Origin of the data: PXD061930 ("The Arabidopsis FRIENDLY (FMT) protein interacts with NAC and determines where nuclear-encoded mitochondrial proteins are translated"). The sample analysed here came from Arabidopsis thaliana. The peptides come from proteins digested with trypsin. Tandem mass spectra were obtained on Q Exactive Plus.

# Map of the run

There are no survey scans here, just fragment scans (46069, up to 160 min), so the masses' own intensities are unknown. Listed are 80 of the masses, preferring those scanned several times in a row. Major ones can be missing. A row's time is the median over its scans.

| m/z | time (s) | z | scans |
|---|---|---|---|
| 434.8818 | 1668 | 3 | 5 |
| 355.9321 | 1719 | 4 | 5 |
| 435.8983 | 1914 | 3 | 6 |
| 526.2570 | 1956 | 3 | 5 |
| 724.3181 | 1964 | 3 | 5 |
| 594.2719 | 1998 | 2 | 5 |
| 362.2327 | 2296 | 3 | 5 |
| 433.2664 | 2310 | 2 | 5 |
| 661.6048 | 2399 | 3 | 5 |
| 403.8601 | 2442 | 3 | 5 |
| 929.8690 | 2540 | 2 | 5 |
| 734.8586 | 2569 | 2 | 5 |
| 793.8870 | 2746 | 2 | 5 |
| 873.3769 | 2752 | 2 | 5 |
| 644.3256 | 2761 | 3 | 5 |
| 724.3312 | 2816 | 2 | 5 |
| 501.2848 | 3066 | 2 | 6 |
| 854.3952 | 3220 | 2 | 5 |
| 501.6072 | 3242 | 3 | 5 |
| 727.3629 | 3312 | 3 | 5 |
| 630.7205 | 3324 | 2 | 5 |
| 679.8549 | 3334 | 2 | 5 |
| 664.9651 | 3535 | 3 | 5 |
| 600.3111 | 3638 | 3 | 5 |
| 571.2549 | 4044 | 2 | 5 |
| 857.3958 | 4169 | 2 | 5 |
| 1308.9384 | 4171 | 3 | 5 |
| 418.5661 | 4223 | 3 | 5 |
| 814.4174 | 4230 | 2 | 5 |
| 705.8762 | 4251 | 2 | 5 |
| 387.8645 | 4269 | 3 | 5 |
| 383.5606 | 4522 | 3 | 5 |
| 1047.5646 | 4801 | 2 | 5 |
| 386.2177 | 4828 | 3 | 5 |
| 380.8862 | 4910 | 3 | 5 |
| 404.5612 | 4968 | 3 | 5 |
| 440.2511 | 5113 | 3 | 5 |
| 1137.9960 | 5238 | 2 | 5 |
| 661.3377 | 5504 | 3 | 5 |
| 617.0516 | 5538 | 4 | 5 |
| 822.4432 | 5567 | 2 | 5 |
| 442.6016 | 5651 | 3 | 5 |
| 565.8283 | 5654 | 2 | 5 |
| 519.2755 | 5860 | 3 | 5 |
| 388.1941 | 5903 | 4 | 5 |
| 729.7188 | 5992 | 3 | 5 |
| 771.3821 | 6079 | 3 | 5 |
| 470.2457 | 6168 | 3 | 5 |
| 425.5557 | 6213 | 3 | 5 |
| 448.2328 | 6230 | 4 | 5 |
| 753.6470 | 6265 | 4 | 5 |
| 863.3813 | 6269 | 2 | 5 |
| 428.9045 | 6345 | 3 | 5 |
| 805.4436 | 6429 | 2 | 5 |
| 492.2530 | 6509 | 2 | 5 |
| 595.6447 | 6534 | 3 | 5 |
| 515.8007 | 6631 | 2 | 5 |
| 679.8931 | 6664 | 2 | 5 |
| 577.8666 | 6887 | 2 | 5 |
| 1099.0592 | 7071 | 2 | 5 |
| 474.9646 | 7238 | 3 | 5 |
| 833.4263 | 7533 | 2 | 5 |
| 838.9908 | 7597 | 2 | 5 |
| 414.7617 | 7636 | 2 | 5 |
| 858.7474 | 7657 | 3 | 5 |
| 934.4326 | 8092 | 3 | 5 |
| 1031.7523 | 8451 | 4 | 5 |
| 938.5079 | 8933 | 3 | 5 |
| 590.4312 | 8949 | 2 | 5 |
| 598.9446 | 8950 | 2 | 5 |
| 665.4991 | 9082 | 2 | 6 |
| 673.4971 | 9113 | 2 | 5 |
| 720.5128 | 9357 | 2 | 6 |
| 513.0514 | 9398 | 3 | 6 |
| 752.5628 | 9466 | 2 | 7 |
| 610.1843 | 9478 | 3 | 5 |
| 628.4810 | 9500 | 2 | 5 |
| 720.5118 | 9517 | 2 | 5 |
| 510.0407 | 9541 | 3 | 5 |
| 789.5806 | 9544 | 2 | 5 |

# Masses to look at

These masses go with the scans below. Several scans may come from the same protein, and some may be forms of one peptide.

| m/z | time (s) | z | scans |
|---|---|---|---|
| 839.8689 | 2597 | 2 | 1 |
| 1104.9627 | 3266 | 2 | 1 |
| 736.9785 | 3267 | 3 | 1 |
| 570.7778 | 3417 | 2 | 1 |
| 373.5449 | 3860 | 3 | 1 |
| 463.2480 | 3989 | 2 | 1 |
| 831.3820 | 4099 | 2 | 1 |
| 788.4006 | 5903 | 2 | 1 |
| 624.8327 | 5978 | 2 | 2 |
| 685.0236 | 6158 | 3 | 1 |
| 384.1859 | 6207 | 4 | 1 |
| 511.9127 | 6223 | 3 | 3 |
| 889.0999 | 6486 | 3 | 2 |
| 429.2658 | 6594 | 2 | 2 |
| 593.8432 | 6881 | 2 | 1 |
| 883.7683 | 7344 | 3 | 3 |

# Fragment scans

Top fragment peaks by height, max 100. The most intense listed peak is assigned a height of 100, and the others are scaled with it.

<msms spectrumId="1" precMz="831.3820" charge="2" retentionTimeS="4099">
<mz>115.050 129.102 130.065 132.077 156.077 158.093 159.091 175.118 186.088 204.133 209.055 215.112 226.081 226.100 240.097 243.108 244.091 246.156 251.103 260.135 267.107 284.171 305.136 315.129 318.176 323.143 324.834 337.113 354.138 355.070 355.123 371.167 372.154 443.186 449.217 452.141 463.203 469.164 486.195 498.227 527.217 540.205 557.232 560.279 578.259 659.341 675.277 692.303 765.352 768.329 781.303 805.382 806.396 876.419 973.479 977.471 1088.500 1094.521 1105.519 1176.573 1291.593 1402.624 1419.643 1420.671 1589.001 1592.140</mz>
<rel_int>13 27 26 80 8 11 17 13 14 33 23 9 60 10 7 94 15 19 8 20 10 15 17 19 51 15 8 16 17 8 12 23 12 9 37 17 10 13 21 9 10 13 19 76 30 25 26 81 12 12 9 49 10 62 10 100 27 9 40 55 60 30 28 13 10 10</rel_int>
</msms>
Interpreted peaks: 129.10 y1-18; 204.13 y2; 215.11 a2; 226.08 b2-17; 243.11 b2; 244.09 internal QD; 315.13 internal QDA; 318.18 y3; 354.14 b3-17; 371.17 b3; 443.19 internal QQDA; 449.22 y4; 469.16 b4-17; 486.20 b4; 540.21 b5-17; 557.23 b5; 578.26 y5; 675.28 y6-17; 692.30 y6; 765.35 y14-18(2+); 768.33 b7-18; 805.38 y7; 876.42 y8; 977.47 y9; 1088.50 y10-17; 1105.52 y10; 1176.57 y11; 1291.59 y12; 1402.62 y13-17; 1419.64 y13
Best candidate: NQQDAQTAINEMNGK
Est. probability: 99%
From: Oligouridylate-binding protein 1C (UBP1C, Q9LJH8) (or a close relative)

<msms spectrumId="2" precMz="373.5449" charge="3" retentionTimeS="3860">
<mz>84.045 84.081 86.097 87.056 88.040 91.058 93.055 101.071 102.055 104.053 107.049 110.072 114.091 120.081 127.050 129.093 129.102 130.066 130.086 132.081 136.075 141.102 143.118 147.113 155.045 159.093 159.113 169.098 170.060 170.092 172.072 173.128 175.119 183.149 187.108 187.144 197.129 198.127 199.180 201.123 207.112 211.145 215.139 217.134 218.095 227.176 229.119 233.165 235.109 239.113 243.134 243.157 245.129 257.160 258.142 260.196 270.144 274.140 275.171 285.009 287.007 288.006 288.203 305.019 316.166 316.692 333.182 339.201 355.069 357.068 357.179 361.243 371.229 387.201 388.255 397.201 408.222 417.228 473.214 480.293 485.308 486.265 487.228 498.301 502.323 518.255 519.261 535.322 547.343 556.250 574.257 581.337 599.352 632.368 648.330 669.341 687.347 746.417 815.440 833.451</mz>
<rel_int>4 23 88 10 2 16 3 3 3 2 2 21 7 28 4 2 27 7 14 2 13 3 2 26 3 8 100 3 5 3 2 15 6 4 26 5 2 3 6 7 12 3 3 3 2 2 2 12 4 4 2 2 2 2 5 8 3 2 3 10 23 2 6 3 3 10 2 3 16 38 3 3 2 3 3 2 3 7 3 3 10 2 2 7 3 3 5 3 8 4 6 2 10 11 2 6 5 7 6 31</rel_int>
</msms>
Interpreted peaks: 84.08 Imm-K-17; 86.10 Imm-L/I; 110.07 Imm-H; 120.08 Imm-F; 129.10 y1-18; 130.09 y1-17; 147.11 y1; 159.11 a2; 169.10 b2-18; 187.11 b2; 187.14 internal TI-28; 197.13 internal TI-18; 207.11 internal SF-28; 215.14 internal TI; 235.11 internal SF; 239.11 internal TH; 260.20 y2; 274.14 internal SVS; 361.24 y3; 408.22 y7-18(2+); 417.23 y7(2+); 473.21 internal SFTH; 480.29 y4-18; 487.23 internal FTHT; 498.30 y4; 581.34 y5-18; 599.35 y5; 746.42 y6; 815.44 y7-18; 833.45 y7
Best candidate: VSVSFTHTIK
Est. probability: 99%
From: Phosphoenolpyruvate/phosphate translocator 1, chloroplastic (PPT1, Q8RXN3)

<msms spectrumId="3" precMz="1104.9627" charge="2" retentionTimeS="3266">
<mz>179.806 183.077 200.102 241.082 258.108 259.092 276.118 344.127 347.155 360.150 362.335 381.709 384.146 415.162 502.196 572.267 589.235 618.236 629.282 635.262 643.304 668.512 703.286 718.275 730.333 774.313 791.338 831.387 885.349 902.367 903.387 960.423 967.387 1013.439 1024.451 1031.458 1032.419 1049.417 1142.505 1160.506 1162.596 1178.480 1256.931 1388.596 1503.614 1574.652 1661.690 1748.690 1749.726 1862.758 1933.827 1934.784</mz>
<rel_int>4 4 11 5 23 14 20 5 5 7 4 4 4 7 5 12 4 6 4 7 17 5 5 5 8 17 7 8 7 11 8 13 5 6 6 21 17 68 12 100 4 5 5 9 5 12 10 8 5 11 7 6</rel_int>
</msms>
Interpreted peaks: 200.10 internal AQ; 258.11 b3; 259.09 y2-17; 276.12 y2; 344.13 internal PMD; 347.16 y3; 360.15 internal ASSN; 415.16 internal PMDA; 502.20 internal PMDAS; 572.27 b6; 618.24 y6-17; 629.28 b13(2+); 635.26 y6; 643.30 b7; 730.33 b8; 831.39 b9; 960.42 b10; 1031.46 b11; 1032.42 y20-17(2+); 1049.42 y10; 1142.51 b12-18; 1160.51 b12; 1388.60 b14; 1503.61 b15; 1574.65 b16; 1661.69 b17; 1748.69 y17-18; 1862.76 b19; 1934.78 y19-17
Best candidate: AGEKGEASTEAEPMDASSNAQE
Est. probability: 99%
From: ERBB-3 BINDING PROTEIN 1 (EBP1, Q96327)

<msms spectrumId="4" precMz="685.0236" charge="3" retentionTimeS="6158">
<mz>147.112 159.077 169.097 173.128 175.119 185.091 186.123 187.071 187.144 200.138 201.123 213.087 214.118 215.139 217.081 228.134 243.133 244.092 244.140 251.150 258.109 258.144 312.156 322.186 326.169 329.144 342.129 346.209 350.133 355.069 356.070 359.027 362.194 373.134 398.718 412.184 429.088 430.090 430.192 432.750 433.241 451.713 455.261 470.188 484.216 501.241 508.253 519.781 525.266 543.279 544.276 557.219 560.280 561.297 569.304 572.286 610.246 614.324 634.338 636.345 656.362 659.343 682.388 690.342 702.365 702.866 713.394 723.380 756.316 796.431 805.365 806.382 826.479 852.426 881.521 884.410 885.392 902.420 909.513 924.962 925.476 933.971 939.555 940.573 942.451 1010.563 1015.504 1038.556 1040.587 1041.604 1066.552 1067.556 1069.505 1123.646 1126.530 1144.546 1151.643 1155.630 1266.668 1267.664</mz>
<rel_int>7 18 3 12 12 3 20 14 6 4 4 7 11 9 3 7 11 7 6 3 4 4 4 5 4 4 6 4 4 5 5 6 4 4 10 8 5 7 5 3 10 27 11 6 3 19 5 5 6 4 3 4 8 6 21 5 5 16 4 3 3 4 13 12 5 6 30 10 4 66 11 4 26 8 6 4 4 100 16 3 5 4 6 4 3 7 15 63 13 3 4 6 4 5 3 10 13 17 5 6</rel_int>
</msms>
Interpreted peaks: 147.11 y1; 159.08 internal SA; 185.09 internal PD-28; 200.14 internal IN-28; 213.09 internal PD; 215.14 internal IE-28; 228.13 internal IN; 243.13 internal IE; 244.14 b2; 258.11 internal EQ; 258.14 y2-17; 326.17 internal PLD; 342.13 internal PDE; 346.21 y3; 373.13 internal DEQ; 398.72 b7(2+); 433.24 y4; 451.71 y8(2+); 455.26 b8(2+); 470.19 internal PDEQ; 508.25 y9(2+); 519.78 b9(2+); 544.28 y5-17; 557.22 internal PDEQS; 561.30 y5; 569.30 b5; 682.39 b6; 690.34 y6; 796.43 b7; 805.37 y7; 881.52 a8; 884.41 y8-18; 885.39 y8-17; 902.42 y8; 909.51 b8; 1010.56 a9; 1015.50 y9; 1038.56 b9; 1123.65 a10; 1126.53 y10-18; 1144.55 y10; 1151.64 b10
Best candidate: SRPLDINIELPDEQSAQK
Est. probability: 99%
From: Glucose-6-phosphate/phosphate translocator 2, chloroplastic (GPT2, Q94B38)

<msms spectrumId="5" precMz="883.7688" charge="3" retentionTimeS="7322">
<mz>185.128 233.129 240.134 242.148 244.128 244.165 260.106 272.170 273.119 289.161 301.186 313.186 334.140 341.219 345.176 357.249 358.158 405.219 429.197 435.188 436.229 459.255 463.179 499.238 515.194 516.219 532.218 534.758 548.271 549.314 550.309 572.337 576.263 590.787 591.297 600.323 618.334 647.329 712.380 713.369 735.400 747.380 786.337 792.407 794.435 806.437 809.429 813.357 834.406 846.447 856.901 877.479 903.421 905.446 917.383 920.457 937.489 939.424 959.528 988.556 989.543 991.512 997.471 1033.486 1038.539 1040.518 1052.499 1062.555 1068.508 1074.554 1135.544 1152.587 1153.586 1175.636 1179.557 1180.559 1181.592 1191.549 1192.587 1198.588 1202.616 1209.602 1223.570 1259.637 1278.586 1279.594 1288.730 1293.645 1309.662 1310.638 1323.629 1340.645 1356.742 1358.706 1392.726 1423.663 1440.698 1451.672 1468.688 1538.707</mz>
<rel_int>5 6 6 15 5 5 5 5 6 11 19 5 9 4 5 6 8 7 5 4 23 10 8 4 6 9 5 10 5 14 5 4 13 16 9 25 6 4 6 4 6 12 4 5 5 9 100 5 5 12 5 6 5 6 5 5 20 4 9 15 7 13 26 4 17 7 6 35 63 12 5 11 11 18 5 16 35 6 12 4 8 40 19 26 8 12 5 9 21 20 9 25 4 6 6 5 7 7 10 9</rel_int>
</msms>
Interpreted peaks: 185.13 internal AL; 242.15 internal IQ; 260.11 b2-18; 273.12 internal GNT; 289.16 y2; 313.19 internal AIQ; 405.22 y6(2+); 436.23 y3; 499.24 b9(2+); 516.22 b4; 534.76 b10(2+); 549.31 y4; 591.30 b11(2+); 712.38 y5; 792.41 y6-17; 809.43 y6; 813.36 b7; 856.90 b16(2+); 920.46 y7-17; 937.49 y7; 997.47 b9; 1038.54 y8; 1040.52 a10; 1068.51 b10; 1135.54 y9-17; 1152.59 y9; 1153.59 y9 iso1; 1181.59 b11; 1192.59 y10-17; 1209.60 y10; 1309.66 b12; 1323.63 y11-17; 1340.65 y11; 1423.66 b13-17; 1440.70 b13; 1451.67 y12-17; 1468.69 y12
Best candidate: YNTHPEAALAIQMGNTQPYLFNR
Est. probability: 99%
From: Oligouridylate-binding protein 1C (UBP1C, Q9LJH8)

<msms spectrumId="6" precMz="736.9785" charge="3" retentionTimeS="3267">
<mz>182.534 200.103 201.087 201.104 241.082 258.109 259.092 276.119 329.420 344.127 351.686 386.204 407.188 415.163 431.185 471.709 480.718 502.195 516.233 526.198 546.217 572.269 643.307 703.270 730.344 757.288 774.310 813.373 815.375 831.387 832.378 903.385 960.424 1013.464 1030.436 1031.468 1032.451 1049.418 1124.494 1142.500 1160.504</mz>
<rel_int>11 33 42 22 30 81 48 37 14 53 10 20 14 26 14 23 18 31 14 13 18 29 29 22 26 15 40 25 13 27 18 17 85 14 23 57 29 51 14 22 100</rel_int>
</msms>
Same neutral mass as scan 3, at another charge and at about the same time. Recurring here: scan 3's b7, b8, b9, b10, b11, b12, y2 and y10.
Interpreted peaks: 200.10 internal AQ; 201.09 internal EA; 258.11 b3; 259.09 y2-17; 276.12 y2; 344.13 internal PMD; 386.20 b4; 407.19 b9-18(2+); 415.16 internal PMDA; 471.71 b10-18(2+); 480.72 b10(2+); 502.20 internal PMDAS; 516.23 b11(2+); 572.27 b6; 643.31 b7; 730.34 b8; 813.37 b9-18; 831.39 b9; 960.42 b10; 1013.46 b11-18; 1031.47 b11; 1049.42 y10; 1142.50 b12-18; 1160.50 b12
Best candidate: AGEKGEASTEAEPMDASSNAQE
Est. probability: 90%
From: ERBB-3 BINDING PROTEIN 1 (EBP1, Q96327)

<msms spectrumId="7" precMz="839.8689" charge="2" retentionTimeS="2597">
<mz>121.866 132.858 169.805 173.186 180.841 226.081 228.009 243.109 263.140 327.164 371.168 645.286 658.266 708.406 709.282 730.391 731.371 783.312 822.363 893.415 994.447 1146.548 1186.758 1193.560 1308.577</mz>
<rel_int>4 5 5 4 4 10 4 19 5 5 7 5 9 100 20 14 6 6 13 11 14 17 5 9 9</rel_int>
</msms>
Against scan 1, this peptide measures about 16.97 Da heavier. Recurring here: scan 1's b2 and b3. Moved by the same mass: scan 1's y6 to 709.28, y7 to 822.36, y9 to 994.45, y11 to 1193.56, y12 to 1308.58.
Interpreted peaks: 226.08 b2-17; 243.11 b2; 371.17 b3; 645.29 y6-64; 709.28 y6; 822.36 y7; 893.42 y8; 994.45 y9; 1193.56 y11; 1308.58 y12
Best candidate: NQQDAQTAINEM[Oxidation]N[Deamidated]GK
Est. probability: 75%
Other candidates: NQQDAQTAIN[Deamidated]EM[Oxidation]NGK 25%
These differ only in where the modification sits.
From: Oligouridylate-binding protein 1C (UBP1C, Q9LJH8) (or a close relative)

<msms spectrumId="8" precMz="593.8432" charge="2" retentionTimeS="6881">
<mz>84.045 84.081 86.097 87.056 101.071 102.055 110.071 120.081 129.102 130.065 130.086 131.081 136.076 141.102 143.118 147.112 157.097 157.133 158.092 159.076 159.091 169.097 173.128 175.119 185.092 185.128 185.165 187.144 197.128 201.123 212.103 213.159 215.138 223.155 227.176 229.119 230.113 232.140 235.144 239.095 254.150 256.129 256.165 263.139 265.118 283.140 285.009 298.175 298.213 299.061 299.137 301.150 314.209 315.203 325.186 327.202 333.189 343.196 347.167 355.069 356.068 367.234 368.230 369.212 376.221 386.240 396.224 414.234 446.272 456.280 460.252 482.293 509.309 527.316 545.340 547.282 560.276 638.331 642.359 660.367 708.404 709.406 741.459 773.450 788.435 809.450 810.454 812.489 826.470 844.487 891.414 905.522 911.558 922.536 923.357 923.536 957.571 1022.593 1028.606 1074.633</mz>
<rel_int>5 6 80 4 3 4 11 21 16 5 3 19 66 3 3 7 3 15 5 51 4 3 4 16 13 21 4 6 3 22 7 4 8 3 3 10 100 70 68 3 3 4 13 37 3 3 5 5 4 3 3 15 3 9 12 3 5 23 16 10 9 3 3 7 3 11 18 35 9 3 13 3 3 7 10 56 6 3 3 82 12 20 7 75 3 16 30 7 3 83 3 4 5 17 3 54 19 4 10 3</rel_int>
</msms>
Interpreted peaks: 86.10 Imm-L/I; 131.08 a2; 157.13 internal AL-28; 158.09 y1-17; 159.08 b2; 173.13 internal LS-28; 175.12 y1; 185.13 internal AL; 201.12 internal LS; 212.10 b3-18; 227.18 internal IL; 229.12 internal LN[Deamidated]; 230.11 b3; 232.14 y2; 256.17 internal AAL; 298.21 internal LAI; 314.21 internal ILS; 315.20 a4; 325.19 b4-18; 327.20 internal AALA; 343.20 b4; 347.17 y3; 386.24 a5; 396.22 b5-18; 414.23 b5; 460.25 y4; 509.31 b6-18; 527.32 b6; 547.28 y5; 642.36 y6-18; 660.37 y6; 773.45 y7; 826.47 y8-18; 844.49 y8; 957.57 y9; 1028.61 y10
Best candidate: SAALAILSLN[Deamidated]GR
Est. probability: 99%
From: Oligouridylate-binding protein 1C (UBP1C, Q9LJH8)

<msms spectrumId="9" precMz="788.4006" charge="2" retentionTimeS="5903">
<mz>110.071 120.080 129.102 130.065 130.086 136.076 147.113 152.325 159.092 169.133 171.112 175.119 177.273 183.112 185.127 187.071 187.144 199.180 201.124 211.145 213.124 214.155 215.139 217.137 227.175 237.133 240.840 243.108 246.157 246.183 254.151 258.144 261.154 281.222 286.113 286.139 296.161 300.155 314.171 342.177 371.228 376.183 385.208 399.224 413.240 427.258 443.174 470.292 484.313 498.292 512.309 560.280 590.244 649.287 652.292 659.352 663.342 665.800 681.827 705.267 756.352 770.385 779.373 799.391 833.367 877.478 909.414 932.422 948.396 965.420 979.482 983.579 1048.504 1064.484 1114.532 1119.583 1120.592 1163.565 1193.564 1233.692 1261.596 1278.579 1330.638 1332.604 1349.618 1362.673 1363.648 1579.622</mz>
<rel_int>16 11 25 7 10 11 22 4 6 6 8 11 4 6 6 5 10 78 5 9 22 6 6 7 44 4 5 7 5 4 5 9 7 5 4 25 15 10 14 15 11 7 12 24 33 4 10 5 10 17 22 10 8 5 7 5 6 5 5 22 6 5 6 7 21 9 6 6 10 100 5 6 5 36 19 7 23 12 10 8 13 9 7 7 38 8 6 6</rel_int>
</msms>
Interpreted peaks: 120.08 Imm-F; 199.18 a2; 227.18 b2; 261.15 y2; 286.14 internal ADV; 300.16 internal IAD; 314.17 internal DVV; 376.18 y3; 385.21 internal ADVV; 399.22 internal IADV; 413.24 b4; 443.17 internal PSEE; 484.31 a5; 512.31 b5; 590.24 internal PSEEF; 652.29 y5; 705.27 internal PSEEFD; 948.40 y8-17; 965.42 y8; 1064.48 y9; 1163.57 y10; 1278.58 y11; 1332.60 y12-17; 1349.62 y12
Best candidate: IIADVVPSEEFDKN
Est. probability: 99%
From: ATP-dependent Clp protease proteolytic subunit-related protein 3, chloroplastic (CLPR3, Q8L770)

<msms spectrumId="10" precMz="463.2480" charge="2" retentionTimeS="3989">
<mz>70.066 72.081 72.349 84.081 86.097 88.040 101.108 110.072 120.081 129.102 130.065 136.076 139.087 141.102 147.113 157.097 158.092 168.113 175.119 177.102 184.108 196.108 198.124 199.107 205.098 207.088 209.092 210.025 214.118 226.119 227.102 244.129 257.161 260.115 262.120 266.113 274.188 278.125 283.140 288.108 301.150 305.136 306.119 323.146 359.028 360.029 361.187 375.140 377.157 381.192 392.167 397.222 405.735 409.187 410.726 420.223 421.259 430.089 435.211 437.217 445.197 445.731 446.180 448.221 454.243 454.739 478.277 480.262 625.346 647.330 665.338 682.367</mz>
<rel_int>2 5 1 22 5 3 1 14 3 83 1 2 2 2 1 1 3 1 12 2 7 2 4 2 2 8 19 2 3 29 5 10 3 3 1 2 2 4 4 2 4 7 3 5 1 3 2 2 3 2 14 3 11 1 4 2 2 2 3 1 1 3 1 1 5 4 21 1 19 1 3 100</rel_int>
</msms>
Interpreted peaks: 72.08 Imm-V; 84.08 Imm-K-17; 88.04 a1; 101.11 Imm-K; 120.08 Imm-F; 158.09 y1-17; 175.12 y1; 177.10 internal GF-28; 205.10 internal GF; 226.12 b2-18; 227.10 b2-17; 244.13 b2; 257.16 y2-17; 262.12 internal GFG; 274.19 y2; 283.14 b3-18; 301.15 b3; 397.22 y7-17(2+); 405.74 y7(2+); 409.19 internal GFGF; 420.22 a4; 421.26 y3; 448.22 b4; 454.24 precursor-18(2+); 454.74 precursor-17(2+); 478.28 y4; 625.35 y5; 665.34 y6-17; 682.37 y6
Best candidate: DKGFGFVR
Est. probability: 99%
From: Oligouridylate-binding protein 1C (UBP1C, Q9LJH8) (or a close relative)

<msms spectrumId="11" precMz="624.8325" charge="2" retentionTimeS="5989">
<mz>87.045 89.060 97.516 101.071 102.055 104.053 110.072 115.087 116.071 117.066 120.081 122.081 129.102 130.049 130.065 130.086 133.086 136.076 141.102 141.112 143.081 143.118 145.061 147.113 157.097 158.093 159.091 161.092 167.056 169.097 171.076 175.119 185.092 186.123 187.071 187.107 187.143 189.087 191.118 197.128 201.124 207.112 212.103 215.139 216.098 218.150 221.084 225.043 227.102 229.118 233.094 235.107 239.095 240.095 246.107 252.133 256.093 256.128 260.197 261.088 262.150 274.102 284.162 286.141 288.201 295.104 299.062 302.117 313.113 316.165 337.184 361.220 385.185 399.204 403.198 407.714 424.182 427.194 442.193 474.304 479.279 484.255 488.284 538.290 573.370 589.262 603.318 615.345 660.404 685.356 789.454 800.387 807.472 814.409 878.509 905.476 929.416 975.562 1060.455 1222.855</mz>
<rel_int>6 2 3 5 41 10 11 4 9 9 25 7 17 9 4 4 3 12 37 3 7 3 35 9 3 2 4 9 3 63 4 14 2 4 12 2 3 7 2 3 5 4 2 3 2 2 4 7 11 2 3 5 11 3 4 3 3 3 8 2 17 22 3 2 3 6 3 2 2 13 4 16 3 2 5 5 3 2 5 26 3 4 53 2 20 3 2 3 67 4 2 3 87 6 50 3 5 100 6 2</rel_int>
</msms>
Interpreted peaks: 102.06 Imm-E; 117.07 a2; 120.08 Imm-F; 141.10 internal PA-28; 145.06 b2; 158.09 y1-17; 169.10 internal PA; 175.12 y1; 187.07 internal GE; 187.11 internal SV; 207.11 internal FS-28; 227.10 internal EP; 235.11 internal FS; 246.11 a3; 256.09 b3-18; 262.15 y2; 274.10 b3; 316.17 internal PAF; 361.22 y3; 403.20 internal PAFS; 424.18 b5-18; 442.19 b5; 474.30 y4; 479.28 y9-18(2+); 488.28 y9(2+); 573.37 y5; 589.26 b6; 660.40 y6; 789.45 y7-18; 807.47 y7; 878.51 y8; 975.56 y9
Best candidate: SGEPAFSVLVSR
Est. probability: 99%
From: Glucose-6-phosphate/phosphate translocator 2, chloroplastic (GPT2, Q94B38) (or a close relative)

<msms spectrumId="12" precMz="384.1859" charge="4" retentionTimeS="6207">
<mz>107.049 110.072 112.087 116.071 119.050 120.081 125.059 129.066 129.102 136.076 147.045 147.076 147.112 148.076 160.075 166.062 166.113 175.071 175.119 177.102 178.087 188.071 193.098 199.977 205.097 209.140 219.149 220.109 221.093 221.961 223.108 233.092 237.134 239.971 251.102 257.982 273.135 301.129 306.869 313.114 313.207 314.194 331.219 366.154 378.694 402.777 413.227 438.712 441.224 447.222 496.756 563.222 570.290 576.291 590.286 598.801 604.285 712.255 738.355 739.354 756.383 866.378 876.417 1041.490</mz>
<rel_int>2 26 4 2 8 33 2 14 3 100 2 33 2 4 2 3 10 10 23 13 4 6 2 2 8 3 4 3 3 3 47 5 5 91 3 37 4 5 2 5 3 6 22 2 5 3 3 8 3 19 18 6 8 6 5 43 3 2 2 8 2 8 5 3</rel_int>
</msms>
Interpreted peaks: 110.07 Imm-H; 112.09 Imm-R-17; 120.08 Imm-F; 136.08 Imm-Y; 147.08 a2; 166.11 y2(2+); 175.07 b2; 175.12 y1; 177.10 internal GF-28; 193.10 internal YG-28; 205.10 internal GF; 209.14 internal VH-28; 221.09 internal YG; 223.11 internal SY-28; 233.09 internal SY-18; 237.13 internal VH; 251.10 internal SY; 273.14 internal HY-28; 301.13 internal HY; 313.21 y2-18; 314.19 y2-17; 331.22 y2; 378.69 y5(2+); 438.71 y6-17(2+); 441.22 internal GFVH; 447.22 y6(2+); 496.76 y7(2+); 563.22 internal HYFD; 570.29 y8(2+); 576.29 y4-17; 590.29 y9-17(2+); 598.80 y9(2+); 739.35 y5-17; 756.38 y5; 876.42 y6-17
Best candidate: SSYGFVHYFDRR
Est. probability: 99%
From: Oligouridylate-binding protein 1C (UBP1C, Q9LJH8) (or a close relative)

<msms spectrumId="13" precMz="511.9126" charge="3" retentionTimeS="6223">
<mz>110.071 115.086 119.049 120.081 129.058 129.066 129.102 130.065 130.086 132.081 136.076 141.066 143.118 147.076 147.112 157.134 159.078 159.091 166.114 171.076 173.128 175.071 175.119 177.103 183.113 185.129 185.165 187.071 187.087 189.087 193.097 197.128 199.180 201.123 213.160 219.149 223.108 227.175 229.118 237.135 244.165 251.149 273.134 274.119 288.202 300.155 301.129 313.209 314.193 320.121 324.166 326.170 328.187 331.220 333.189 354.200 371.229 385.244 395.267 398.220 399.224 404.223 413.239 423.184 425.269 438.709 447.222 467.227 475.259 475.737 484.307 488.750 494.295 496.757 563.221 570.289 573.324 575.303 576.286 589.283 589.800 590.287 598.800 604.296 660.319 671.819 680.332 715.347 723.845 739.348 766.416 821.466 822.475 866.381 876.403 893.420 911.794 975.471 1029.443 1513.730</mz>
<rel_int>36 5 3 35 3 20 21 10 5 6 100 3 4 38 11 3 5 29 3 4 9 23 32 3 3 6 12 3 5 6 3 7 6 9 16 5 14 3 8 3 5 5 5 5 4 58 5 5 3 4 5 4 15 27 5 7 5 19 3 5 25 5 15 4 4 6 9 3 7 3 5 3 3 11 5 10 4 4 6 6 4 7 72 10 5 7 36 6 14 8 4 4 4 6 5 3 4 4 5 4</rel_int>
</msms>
The same neutral mass as scan 12, in a different charge state and at about the same time. Shared peaks include scan 12's b2, y1, y2, y2(2+), y6(2+), y7(2+), y8(2+) and y9(2+).
Interpreted peaks: 110.07 Imm-H; 120.08 Imm-F; 136.08 Imm-Y; 147.08 a2; 166.11 y2(2+); 175.07 b2; 175.12 y1; 237.14 internal VH; 273.13 internal HY-28; 301.13 internal HY; 313.21 y2-18; 314.19 y2-17; 320.12 b3-18; 331.22 y2; 438.71 y6-17(2+); 447.22 y6(2+); 467.23 internal YGFV; 496.76 y7(2+); 563.22 internal HYFD; 570.29 y8(2+); 575.30 y4-18; 576.29 y4-17; 589.80 y9-18(2+); 590.29 y9-17(2+); 598.80 y9(2+); 671.82 y10-17(2+); 680.33 y10(2+); 723.85 y11(2+); 739.35 y5-17; 876.40 y6-17; 975.47 y7-17
Best candidate: SSYGFVHYFDRR
Est. probability: 99%
From: Oligouridylate-binding protein 1C (UBP1C, Q9LJH8) (or a close relative)

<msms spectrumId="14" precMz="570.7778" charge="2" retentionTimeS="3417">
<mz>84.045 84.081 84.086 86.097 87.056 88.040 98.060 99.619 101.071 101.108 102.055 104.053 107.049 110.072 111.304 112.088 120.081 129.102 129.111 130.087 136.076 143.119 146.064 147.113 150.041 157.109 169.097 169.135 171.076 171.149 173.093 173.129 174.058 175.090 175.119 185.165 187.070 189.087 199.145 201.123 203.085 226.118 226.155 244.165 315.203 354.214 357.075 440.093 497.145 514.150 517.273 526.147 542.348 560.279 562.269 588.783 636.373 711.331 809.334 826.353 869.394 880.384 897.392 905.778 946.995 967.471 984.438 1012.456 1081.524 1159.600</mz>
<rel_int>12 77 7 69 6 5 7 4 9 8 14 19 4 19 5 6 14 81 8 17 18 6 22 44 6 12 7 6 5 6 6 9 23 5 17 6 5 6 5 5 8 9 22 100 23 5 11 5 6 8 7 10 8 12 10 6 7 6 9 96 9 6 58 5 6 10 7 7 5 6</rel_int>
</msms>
Interpreted peaks: 84.08 Imm-K-17; 88.04 Imm-D; 101.11 Imm-K; 104.05 Imm-M; 112.09 Imm-R-17; 129.10 y1-18; 129.11 a1; 130.09 y1-17; 136.08 Imm-Y; 147.11 y1; 226.16 y2-18; 244.17 y2; 315.20 y3; 562.27 precursor-17(2+); 711.33 b5; 809.33 b6-17; 826.35 b6; 869.39 y7-18; 897.39 b7
Best candidate: RPYYMDAPK
Est. probability: 99%
From: ATP-dependent Clp protease proteolytic subunit-related protein 3, chloroplastic (CLPR3, Q8L770)

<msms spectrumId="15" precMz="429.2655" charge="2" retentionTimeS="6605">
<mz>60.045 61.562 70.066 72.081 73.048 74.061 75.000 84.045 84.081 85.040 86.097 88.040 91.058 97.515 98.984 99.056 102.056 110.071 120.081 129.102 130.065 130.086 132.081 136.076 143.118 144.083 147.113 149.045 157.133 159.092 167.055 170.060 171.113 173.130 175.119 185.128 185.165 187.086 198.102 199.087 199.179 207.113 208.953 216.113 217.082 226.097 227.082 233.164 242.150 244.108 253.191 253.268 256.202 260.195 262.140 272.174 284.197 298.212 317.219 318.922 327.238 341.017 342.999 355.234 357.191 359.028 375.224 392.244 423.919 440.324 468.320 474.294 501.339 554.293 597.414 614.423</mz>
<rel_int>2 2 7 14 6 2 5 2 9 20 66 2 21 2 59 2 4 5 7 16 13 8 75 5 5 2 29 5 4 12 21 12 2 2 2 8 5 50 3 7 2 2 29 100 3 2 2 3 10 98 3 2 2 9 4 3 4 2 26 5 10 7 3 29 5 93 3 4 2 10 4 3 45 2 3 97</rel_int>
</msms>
Interpreted peaks: 84.08 Imm-K-17; 86.10 Imm-L/I; 129.10 y1-18; 130.09 y1-17; 143.12 internal LG-28; 147.11 y1; 157.13 internal LA-28; 159.09 Imm-W; 171.11 internal LG; 185.13 internal LA; 216.11 a2; 226.10 b2-18; 242.15 internal ALG; 244.11 b2; 260.20 y2; 284.20 internal LGI; 298.21 internal LAL; 317.22 y3; 355.23 internal LALG; 357.19 b3; 392.24 y7-17(2+); 501.34 y5; 614.42 y6
Best candidate: GWLALGIK
Est. probability: 99%
From: ERBB-3 BINDING PROTEIN 1 (EBP1, Q96327)

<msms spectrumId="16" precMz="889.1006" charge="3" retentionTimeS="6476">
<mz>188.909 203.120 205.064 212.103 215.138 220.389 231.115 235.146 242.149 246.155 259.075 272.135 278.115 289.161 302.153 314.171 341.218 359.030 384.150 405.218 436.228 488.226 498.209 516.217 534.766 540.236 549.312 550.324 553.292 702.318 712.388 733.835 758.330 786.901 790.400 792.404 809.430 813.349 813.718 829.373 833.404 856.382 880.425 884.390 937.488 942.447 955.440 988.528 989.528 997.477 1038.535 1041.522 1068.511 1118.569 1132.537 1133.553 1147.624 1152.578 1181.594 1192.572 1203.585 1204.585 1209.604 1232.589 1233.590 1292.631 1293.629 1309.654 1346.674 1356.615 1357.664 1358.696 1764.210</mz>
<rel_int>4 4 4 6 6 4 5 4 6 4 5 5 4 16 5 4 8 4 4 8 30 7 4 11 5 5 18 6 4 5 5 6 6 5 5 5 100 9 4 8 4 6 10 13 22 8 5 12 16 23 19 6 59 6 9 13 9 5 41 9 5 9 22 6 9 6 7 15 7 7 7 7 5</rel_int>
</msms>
Compared with scan 5, the neutral mass is about 16.00 Da heavier. The peaks in common include scan 5's y4, y5, y6, y6(2+), y7, y8, y9 and y10. Moved by the same mass: that scan's y11 to 1356.62.
Interpreted peaks: 205.06 internal M[Oxidation]G; 242.15 internal IQ; 272.14 y2-17; 278.12 b2; 289.16 y2; 405.22 y6(2+); 436.23 y3; 488.23 a4; 498.21 b4-18; 516.22 b4; 534.77 b10(2+); 549.31 y4; 712.39 y5; 733.84 y12-18(2+); 790.40 y13-18(2+); 792.40 y6-17; 809.43 y6; 813.35 b7; 856.38 b16-17(2+); 884.39 b8; 937.49 y7; 997.48 b9; 1038.54 y8; 1068.51 b10; 1152.58 y9; 1181.59 b11; 1192.57 y10-17; 1209.60 y10; 1292.63 b12-17; 1293.63 b12-17 iso1; 1309.65 b12; 1356.62 y11
Best candidate: YNTHPEAALAIQM[Oxidation]GNTQPYLFNR
Est. probability: 99%
From: Oligouridylate-binding protein 1C (UBP1C, Q9LJH8)

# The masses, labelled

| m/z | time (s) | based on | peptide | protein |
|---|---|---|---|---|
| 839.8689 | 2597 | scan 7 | NQQDAQTAINEM[Oxidation]N[Deamidated]GK (site uncertain) | UBP1C (or a close relative) |
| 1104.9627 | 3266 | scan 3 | AGEKGEASTEAEPMDASSNAQE | EBP1 |
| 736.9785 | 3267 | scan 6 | AGEKGEASTEAEPMDASSNAQE | EBP1 |
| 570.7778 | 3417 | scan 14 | RPYYMDAPK | CLPR3 |
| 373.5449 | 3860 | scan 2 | VSVSFTHTIK | PPT1 |
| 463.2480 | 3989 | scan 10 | DKGFGFVR | UBP1C (or a close relative) |
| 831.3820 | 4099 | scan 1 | NQQDAQTAINEMNGK | UBP1C (or a close relative) |
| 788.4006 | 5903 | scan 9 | IIADVVPSEEFDKN | CLPR3 |
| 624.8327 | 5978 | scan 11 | SGEPAFSVLVSR | GPT2 (or a close relative) |
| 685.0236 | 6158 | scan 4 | SRPLDINIELPDEQSAQK | GPT2 |
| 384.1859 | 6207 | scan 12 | SSYGFVHYFDRR | UBP1C (or a close relative) |
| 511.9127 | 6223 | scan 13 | SSYGFVHYFDRR | UBP1C (or a close relative) |
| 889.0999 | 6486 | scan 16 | YNTHPEAALAIQM[Oxidation]GNTQPYLFNR | UBP1C |
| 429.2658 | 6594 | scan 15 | GWLALGIK | EBP1 |
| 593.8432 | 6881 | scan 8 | SAALAILSLN[Deamidated]GR | UBP1C |
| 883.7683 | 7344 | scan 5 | YNTHPEAALAIQMGNTQPYLFNR | UBP1C |

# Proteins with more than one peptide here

- Scans 1, 5, 7, 8, 10, 12, 13 and 16: 5 peptides of Oligouridylate-binding protein 1C (UBP1C, Q9LJH8). These scans cover residues 96-119, 194-208 and 301-331 of its 427 residues. 3 of the peptides could also come from a close relative.
- Scans 3, 6 and 15: 2 peptides of ERBB-3 BINDING PROTEIN 1 (EBP1, Q96327). These scans cover residues 350-357 and 371-392 of its 392 residues.
- Scans 4 and 11: 2 peptides of Glucose-6-phosphate/phosphate translocator 2, chloroplastic (GPT2, Q94B38). These scans cover residues 77-94 and 193-204 of its 388 residues. 1 of the peptides could also come from a close relative.
- Scans 9 and 14: 2 peptides of ATP-dependent Clp protease proteolytic subunit-related protein 3, chloroplastic (CLPR3, Q8L770). These scans cover residues 284-292 and 310-323 of its 330 residues.